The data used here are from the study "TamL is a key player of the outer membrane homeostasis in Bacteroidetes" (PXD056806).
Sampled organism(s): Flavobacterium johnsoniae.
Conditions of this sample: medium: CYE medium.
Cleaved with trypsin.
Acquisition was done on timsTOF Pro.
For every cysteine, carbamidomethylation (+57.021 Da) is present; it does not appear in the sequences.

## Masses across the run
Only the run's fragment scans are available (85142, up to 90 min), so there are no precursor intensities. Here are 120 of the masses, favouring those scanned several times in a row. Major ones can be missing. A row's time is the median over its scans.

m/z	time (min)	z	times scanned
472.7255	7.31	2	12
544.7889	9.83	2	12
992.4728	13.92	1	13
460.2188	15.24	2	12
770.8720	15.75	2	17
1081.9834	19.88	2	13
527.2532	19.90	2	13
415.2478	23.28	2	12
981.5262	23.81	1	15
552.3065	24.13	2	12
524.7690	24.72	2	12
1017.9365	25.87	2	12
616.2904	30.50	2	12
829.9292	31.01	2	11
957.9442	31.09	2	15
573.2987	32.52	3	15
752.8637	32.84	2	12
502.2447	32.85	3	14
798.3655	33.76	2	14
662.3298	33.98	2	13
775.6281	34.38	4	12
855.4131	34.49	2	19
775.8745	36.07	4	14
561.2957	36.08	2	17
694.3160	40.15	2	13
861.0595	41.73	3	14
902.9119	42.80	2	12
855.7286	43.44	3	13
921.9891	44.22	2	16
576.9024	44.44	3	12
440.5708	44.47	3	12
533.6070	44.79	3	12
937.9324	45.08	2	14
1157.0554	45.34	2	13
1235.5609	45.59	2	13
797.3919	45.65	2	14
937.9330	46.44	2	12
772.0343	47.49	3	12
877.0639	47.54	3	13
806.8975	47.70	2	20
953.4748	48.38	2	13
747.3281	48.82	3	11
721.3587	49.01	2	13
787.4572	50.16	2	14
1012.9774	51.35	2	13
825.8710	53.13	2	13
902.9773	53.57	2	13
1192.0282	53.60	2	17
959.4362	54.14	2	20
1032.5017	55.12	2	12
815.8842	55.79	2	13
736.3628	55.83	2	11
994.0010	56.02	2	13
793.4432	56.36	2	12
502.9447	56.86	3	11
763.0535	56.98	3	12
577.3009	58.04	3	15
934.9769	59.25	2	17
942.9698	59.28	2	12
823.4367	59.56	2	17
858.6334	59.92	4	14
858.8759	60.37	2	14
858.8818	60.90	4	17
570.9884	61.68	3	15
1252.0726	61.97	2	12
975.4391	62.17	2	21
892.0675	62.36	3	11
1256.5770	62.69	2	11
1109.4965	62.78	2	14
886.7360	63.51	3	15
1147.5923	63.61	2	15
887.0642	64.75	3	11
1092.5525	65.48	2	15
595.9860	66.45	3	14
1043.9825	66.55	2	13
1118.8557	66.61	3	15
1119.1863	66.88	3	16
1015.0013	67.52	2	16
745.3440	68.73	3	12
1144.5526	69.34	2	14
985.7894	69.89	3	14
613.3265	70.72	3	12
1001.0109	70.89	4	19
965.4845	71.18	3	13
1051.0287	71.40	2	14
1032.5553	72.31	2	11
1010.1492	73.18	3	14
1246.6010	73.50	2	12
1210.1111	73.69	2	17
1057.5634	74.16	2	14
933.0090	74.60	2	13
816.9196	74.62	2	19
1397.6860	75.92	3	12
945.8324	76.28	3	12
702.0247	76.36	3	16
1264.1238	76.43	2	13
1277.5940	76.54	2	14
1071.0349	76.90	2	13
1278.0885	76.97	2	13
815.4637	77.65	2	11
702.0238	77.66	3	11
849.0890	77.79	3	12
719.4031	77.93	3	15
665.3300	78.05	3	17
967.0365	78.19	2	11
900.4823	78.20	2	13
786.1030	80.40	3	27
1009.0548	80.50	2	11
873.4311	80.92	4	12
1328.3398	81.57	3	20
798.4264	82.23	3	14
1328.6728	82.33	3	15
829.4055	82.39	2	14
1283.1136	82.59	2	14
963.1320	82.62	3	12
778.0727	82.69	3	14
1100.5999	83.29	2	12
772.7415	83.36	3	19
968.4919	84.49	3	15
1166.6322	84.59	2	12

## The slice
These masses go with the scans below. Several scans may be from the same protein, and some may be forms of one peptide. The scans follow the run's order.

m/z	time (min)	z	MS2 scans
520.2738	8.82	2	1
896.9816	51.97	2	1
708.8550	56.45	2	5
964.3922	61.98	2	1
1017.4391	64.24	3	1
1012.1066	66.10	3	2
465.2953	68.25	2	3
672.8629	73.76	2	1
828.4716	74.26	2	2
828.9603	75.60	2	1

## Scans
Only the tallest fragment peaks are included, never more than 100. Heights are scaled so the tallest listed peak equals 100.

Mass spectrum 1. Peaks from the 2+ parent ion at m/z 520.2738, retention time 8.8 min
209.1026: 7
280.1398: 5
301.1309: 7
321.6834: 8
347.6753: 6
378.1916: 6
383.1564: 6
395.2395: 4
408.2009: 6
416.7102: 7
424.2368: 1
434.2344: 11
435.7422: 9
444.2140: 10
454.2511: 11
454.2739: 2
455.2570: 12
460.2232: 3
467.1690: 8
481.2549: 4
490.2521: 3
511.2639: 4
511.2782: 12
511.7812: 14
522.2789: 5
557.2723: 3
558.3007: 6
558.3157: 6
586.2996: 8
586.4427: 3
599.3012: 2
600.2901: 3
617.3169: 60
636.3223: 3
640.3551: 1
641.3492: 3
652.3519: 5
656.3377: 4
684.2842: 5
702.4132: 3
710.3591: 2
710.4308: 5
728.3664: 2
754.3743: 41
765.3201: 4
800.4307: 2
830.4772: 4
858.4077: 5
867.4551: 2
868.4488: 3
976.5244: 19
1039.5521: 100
Candidates, best first:
1) TALHYAAHR, very high, 99%
Interpreted peaks: {"280.1398": "internal AAH", "434.2344": "y7++", "454.2511": "y4", "511.2639": "prec-H2O++", "558.3007": "a5", "586.2996": "b5", "600.2901": "y5-NH3", "617.3169": "y5", "710.3591": "b7-H2O", "728.3664": "b7", "754.3743": "y6", "867.4551": "y7"}

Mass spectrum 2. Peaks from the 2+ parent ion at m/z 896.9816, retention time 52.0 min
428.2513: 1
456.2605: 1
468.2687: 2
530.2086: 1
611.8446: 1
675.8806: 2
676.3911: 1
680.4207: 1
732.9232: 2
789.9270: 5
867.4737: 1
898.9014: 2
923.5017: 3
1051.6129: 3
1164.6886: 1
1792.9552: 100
Candidates, best first:
1) VDDLEGLKENVIVGHR, high, 90%
Interpreted peaks: {"468.2687": "y4", "675.8806": "y12++", "680.4207": "y6", "789.9270": "y14++", "923.5017": "y8", "1051.6129": "y9", "1164.6886": "y10", "1792.9552": "prec"}

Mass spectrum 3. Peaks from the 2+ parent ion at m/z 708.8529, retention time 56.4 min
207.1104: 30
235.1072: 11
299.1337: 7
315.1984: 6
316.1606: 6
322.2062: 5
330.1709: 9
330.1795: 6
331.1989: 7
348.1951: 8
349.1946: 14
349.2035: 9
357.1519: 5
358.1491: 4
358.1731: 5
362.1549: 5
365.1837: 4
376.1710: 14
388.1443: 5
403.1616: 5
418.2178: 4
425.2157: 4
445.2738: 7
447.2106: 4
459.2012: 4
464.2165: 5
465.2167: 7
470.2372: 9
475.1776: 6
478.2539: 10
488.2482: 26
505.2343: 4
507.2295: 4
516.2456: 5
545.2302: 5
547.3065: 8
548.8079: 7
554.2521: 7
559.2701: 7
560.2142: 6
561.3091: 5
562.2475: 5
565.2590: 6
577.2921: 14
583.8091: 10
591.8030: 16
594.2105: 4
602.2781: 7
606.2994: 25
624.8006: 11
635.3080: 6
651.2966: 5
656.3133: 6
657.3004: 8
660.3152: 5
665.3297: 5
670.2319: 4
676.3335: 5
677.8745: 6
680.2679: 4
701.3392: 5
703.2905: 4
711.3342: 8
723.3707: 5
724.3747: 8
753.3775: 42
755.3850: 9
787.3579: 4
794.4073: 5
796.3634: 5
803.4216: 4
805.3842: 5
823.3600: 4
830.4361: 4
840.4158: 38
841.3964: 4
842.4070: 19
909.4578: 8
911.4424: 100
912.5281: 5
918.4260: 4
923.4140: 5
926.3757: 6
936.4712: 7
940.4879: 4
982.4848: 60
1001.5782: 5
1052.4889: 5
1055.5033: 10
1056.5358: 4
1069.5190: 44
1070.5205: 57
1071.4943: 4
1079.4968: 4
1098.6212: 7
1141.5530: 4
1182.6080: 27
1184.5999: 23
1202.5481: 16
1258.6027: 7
Candidates, best first:
1) SFISAASFQETTK, very high, 99%
Interpreted peaks: {"207.1104": "a2", "235.1072": "b2", "330.1795": "b3-H2O", "331.1989": "y3-H2O", "348.1951": "b3", "349.2035": "y3", "478.2539": "y4", "488.2482": "b5-H2O", "577.2921": "b6", "591.8030": "y11++", "606.2994": "y5", "665.3297": "y12++", "753.3775": "y6", "840.4158": "y7", "911.4424": "y8", "982.4848": "y9", "1052.4889": "y10-NH3", "1069.5190": "y10", "1070.5205": "y10 iso1", "1182.6080": "y11"}
Probable second peptide in the scan: NVM(+15.99)FNAYDIANK [z=2] - y4 445.2738, y6 723.3707, y7 794.4073, y10 1202.5481

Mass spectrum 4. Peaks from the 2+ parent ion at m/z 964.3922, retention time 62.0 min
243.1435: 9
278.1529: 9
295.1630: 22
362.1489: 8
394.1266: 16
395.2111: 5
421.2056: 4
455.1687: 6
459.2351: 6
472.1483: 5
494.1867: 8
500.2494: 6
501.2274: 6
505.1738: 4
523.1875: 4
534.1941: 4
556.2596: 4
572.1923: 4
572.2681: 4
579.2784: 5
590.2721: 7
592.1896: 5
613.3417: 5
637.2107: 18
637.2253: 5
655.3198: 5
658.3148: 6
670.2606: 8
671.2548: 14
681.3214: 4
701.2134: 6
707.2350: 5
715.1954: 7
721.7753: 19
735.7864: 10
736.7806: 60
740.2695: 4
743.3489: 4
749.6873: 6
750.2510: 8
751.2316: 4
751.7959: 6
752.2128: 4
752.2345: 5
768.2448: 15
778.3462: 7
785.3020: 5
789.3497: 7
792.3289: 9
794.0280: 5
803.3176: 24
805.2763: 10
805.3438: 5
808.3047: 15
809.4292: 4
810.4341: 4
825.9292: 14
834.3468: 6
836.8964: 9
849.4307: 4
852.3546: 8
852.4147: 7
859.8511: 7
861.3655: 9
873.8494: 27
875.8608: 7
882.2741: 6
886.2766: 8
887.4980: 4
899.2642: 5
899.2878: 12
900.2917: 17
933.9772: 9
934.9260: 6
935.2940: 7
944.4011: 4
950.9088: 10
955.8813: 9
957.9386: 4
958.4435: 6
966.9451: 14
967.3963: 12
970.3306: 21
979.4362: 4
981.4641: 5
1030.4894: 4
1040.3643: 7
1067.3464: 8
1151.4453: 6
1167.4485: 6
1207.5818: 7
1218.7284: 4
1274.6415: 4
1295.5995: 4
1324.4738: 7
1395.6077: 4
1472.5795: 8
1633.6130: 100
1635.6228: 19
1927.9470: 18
Candidates, best first:
1) DDYNEMMANKEEYIY, very high, 99%
Interpreted peaks: {"295.1630": "y2", "394.1266": "b3", "501.2274": "internal NKEE", "637.2107": "b5", "671.2548": "b11++", "735.7864": "b12++", "750.2510": "b6-H2O", "751.2316": "b6-NH3", "768.2448": "b6", "808.3047": "b13-H2O++", "873.8494": "b14++", "882.2741": "b7-NH3", "899.2878": "b7", "955.8813": "prec-NH3++", "958.4435": "y7", "970.3306": "b8", "1067.3464": "b9-NH3", "1324.4738": "b11-NH3", "1633.6130": "b13"}

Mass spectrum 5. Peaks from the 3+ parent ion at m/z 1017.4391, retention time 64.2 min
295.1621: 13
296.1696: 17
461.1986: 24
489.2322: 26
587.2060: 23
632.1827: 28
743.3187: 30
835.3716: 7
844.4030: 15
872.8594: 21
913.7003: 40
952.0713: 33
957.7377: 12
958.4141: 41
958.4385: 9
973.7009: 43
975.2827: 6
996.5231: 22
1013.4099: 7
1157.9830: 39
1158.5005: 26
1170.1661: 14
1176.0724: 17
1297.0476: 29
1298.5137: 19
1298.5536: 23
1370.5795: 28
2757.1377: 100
Compared with scan 4, this peptide measures about 1122.53 Da heavier. Recurring here: scan 4's y2 and y7. Shifted by that mass, divided by the ion's charge: scan 4's b12++ to 1297.0476 (b22++ here).
Candidates, best first:
1) EYDNTIVGSKDDYNEMM(+15.99)ANKEEYIY, low, 50%
2) EYDNTIVGSKDDYNEM(+15.99)MANKEEYIY, low, 40%
The peaks do not settle the modification site.
Interpreted peaks, taking the likeliest candidate: {"295.1621": "y2", "835.3716": "b7", "844.4030": "y6", "958.4385": "y7", "1157.9830": "y19++", "1158.5005": "y9-H2O", "1297.0476": "b22++", "1370.5795": "y23-H2O++"}

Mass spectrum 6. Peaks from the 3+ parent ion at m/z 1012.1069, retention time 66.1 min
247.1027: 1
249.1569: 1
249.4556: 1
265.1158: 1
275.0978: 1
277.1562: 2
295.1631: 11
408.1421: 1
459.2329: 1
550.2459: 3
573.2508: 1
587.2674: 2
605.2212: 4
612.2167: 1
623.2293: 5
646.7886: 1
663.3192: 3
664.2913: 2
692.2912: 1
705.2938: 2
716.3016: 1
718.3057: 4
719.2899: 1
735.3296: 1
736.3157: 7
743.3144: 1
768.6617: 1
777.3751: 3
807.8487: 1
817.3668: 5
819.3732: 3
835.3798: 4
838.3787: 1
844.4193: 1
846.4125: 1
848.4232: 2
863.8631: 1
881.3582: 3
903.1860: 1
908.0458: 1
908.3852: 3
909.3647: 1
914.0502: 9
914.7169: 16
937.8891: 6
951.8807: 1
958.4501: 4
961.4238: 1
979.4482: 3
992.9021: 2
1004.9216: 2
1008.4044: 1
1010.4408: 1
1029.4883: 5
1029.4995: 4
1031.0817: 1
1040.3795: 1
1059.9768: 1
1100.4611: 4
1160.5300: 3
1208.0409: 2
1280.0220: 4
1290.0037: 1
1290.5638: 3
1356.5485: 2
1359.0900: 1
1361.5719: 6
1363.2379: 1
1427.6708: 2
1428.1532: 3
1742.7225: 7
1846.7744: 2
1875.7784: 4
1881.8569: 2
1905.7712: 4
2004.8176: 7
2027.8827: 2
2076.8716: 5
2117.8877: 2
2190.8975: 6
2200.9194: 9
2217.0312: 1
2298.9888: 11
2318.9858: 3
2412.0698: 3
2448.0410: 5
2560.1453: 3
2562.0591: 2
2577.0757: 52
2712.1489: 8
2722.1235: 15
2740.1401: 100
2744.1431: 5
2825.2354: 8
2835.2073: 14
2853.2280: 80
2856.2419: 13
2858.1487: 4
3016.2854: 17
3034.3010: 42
Relative to scan 4, this peptide measures about 1106.53 Da heavier. The peaks in common include that scan's y2 and y7. Shifted by that mass: that scan's b8 to 2076.8716 (b18 here), b13 to 2740.1401 (b23 here).
Candidates, best first:
1) EYDNTIVGSKDDYNEMMANKEEYIY, very high, 99%
Interpreted peaks: {"265.1158": "a2", "277.1562": "y2-H2O", "295.1631": "y2", "408.1421": "b3", "587.2674": "y4", "605.2212": "b5-H2O", "623.2293": "b5", "718.3057": "b6-H2O", "719.2899": "b6-NH3", "736.3157": "b6", "807.8487": "b14++", "817.3668": "b7-H2O", "835.3798": "b7", "844.4193": "y6", "863.8631": "b15-NH3++", "937.8891": "b16++", "958.4501": "y7", "961.4238": "b9-H2O", "979.4482": "b9", "1029.4883": "y8", "1100.4611": "y18++", "1160.5300": "y9", "1280.0220": "b22-H2O++", "1361.5719": "b23-H2O++", "2076.8716": "b18", "2190.8975": "b19", "2298.9888": "y19", "2318.9858": "b20", "2412.0698": "y20", "2448.0410": "b21", "2577.0757": "b22", "2712.1489": "a23", "2722.1235": "b23-H2O", "2740.1401": "b23", "2825.2354": "a24", "2835.2073": "b24-H2O", "2853.2280": "b24", "3034.3010": "prec"}

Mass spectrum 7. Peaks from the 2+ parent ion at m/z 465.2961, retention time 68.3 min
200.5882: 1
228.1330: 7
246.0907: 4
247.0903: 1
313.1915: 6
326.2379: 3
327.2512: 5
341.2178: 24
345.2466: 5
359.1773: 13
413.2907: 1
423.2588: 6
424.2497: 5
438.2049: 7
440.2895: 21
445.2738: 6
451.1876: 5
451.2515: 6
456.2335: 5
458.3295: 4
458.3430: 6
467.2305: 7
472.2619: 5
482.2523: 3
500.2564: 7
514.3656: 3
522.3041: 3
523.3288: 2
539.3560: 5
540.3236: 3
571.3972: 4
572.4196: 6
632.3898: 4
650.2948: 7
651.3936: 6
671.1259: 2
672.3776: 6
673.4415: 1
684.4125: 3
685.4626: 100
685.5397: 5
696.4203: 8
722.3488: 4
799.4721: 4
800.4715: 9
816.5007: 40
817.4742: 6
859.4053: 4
Candidates, best first:
1) LMNLLVVK, very high, 99%
Interpreted peaks: {"228.1330": "internal NL", "246.0907": "internal MN", "341.2178": "internal NLL", "345.2466": "y3", "359.1773": "b3", "440.2895": "internal NLLV", "458.3295": "y4", "472.2619": "b4", "684.4125": "b6", "685.4626": "y6", "799.4721": "y7-NH3", "816.5007": "y7"}

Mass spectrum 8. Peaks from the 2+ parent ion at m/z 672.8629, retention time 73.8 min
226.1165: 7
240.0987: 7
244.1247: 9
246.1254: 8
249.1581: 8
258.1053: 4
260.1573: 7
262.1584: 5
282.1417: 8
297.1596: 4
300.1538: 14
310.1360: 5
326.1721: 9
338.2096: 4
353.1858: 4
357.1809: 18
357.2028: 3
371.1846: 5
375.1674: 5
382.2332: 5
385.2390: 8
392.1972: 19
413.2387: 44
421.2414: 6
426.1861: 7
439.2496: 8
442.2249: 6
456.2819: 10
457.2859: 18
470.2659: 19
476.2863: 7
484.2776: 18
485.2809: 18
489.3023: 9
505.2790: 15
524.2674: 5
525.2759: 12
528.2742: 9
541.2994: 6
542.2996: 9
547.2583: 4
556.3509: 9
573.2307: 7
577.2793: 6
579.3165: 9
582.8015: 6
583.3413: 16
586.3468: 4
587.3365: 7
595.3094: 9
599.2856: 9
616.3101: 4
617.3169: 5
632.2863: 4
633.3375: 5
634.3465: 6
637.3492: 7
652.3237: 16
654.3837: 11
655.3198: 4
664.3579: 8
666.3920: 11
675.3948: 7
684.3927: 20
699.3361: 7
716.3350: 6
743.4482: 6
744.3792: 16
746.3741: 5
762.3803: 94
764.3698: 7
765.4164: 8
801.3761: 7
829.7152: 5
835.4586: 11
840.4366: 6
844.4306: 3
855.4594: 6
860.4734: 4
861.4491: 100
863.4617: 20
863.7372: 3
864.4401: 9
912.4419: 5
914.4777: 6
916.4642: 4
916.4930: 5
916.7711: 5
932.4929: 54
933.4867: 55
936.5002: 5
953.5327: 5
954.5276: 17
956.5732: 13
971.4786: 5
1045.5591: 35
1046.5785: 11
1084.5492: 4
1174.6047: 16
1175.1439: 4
Candidates, best first:
1) GLELAVEQIMNK, very high, 99%
Interpreted peaks: {"244.1247": "y2-NH3", "282.1417": "b3-H2O", "300.1538": "b3", "375.1674": "y3-NH3", "392.1972": "y3", "413.2387": "b4", "456.2819": "a5", "484.2776": "b5", "505.2790": "y4", "583.3413": "b6", "616.3101": "y5-NH3", "633.3375": "y5", "664.3579": "prec-NH3++", "744.3792": "y6-H2O", "762.3803": "y6", "840.4366": "b8", "844.4306": "y7-NH3", "861.4491": "y7", "914.4777": "y8-H2O", "932.4929": "y8", "936.5002": "b9-NH3", "953.5327": "b9", "1045.5591": "y9", "1084.5492": "b10", "1174.6047": "y10"}

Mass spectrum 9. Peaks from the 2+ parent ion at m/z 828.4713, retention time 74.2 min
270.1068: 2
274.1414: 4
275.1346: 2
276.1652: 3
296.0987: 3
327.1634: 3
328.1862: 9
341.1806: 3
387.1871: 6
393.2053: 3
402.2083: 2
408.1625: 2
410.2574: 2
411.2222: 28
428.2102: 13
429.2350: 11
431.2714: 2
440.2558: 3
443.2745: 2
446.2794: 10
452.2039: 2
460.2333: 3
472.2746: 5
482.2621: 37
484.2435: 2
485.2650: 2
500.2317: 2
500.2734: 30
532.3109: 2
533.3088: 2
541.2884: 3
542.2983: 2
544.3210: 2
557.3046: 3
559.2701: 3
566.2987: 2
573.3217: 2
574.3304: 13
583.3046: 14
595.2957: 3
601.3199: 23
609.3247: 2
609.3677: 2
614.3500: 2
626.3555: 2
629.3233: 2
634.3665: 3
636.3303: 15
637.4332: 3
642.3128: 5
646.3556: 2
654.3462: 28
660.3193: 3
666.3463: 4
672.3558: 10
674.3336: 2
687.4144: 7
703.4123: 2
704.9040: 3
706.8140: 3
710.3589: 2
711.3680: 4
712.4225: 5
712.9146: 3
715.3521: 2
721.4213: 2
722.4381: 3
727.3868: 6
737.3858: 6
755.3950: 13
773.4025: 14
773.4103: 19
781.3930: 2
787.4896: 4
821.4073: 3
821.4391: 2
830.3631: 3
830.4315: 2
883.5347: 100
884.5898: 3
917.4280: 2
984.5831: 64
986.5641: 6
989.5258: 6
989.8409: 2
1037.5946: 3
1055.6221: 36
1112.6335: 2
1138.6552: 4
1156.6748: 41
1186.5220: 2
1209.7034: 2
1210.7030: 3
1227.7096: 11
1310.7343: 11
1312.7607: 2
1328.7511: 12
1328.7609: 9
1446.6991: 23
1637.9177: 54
Candidates, best first:
1) DVITATATPVLQGITR, very high, 99%
Interpreted peaks: {"274.1414": "internal TAT", "276.1652": "y2", "328.1862": "b3", "411.2222": "b4-H2O", "429.2350": "b4", "472.2746": "a5", "482.2621": "b5-H2O", "500.2734": "b5", "557.3046": "y5-NH3", "573.3217": "a6", "574.3304": "y5", "583.3046": "b6-H2O", "601.3199": "b6", "614.3500": "y12++", "654.3462": "b7-H2O", "672.3558": "b7", "687.4144": "y6", "712.4225": "y14-H2O++", "712.9146": "y14-NH3++", "721.4213": "y14++", "755.3950": "b8-H2O", "773.4025": "b8", "883.5347": "y8", "984.5831": "y9", "1055.6221": "y10", "1138.6552": "y11-H2O", "1156.6748": "y11", "1209.7034": "y12-H2O", "1227.7096": "y12", "1310.7343": "y13-H2O", "1328.7511": "y13"}

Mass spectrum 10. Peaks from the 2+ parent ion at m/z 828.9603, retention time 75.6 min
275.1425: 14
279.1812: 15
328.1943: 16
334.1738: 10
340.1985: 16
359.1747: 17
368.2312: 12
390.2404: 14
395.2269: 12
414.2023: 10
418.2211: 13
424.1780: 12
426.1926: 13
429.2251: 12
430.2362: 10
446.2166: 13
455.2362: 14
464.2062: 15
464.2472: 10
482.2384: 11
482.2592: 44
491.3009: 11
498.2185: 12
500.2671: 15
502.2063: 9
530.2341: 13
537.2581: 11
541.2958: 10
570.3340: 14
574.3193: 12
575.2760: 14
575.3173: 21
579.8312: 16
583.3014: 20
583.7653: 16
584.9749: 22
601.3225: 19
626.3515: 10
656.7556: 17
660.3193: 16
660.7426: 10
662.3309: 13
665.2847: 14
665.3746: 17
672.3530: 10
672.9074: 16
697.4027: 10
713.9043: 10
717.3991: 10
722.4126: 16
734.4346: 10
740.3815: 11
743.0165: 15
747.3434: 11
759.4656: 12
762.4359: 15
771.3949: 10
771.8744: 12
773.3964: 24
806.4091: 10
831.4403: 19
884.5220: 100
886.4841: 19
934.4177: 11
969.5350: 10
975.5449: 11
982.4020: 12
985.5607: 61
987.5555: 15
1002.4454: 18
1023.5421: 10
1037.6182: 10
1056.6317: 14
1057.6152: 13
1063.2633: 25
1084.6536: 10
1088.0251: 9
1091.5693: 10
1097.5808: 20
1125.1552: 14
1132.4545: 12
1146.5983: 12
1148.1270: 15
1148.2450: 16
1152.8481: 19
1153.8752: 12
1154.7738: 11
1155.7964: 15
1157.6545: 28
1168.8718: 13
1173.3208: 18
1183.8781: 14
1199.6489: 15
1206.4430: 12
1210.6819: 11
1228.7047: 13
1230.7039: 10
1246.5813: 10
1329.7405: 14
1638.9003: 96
Relative to scan 9, this peptide measures about 0.98 Da heavier. Shared peaks include scan 9's b5, b6, b7 and b8. Shifted by that mass: that scan's y5 to 575.3173, y8 to 884.5220, y9 to 985.5607, y11 to 1157.6545, y12 to 1228.7047.
Candidates, best first:
1) DVITATATPVLQ(+0.98)GITR, high, 90%
Interpreted peaks: {"482.2592": "b5-H2O", "500.2671": "b5", "570.3340": "y11-H2O++", "575.3173": "y5", "583.3014": "b6-H2O", "601.3225": "b6", "665.3746": "y13++", "672.3530": "b7", "762.4359": "y15-H2O++", "773.3964": "b8", "884.5220": "y8", "969.5350": "b10", "985.5607": "y9", "1157.6545": "y11", "1210.6819": "y12-H2O", "1228.7047": "y12", "1329.7405": "y13"}

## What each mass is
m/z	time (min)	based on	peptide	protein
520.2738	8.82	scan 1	TALHYAAHR	Ankyrin repeat (A0A1M5RDK0)
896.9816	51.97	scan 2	VDDLEGLKENVIVGHR	rpoC
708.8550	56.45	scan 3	SFISAASFQETTK	rpoC
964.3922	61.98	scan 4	DDYNEMMANKEEYIY	rpoC
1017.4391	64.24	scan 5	EYDNTIVGSKDDYNEMM(+15.99)ANKEEYIY (site uncertain)	rpoC
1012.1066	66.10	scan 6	EYDNTIVGSKDDYNEMMANKEEYIY	rpoC
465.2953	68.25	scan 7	LMNLLVVK	Ligand-binding SRPBCC domain-containing protein (A0A1M7E1F1)
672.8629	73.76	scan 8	GLELAVEQIMNK	TLP18.3, Psb32 and MOLO-1 founding protein of phosphatase (A0A1M5IRN7)
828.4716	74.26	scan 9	DVITATATPVLQGITR	rpoC
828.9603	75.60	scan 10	DVITATATPVLQ(+0.98)GITR	rpoC

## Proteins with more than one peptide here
- Scans 2, 3, 4, 5, 6, 9 and 10: 5 peptides of DNA-directed RNA polymerase subunit beta' (rpoC, A5FIJ4). These scans cover residues 1343-1358, 1365-1377, 1388-1403 and 1412-1436 of its 1436 residues.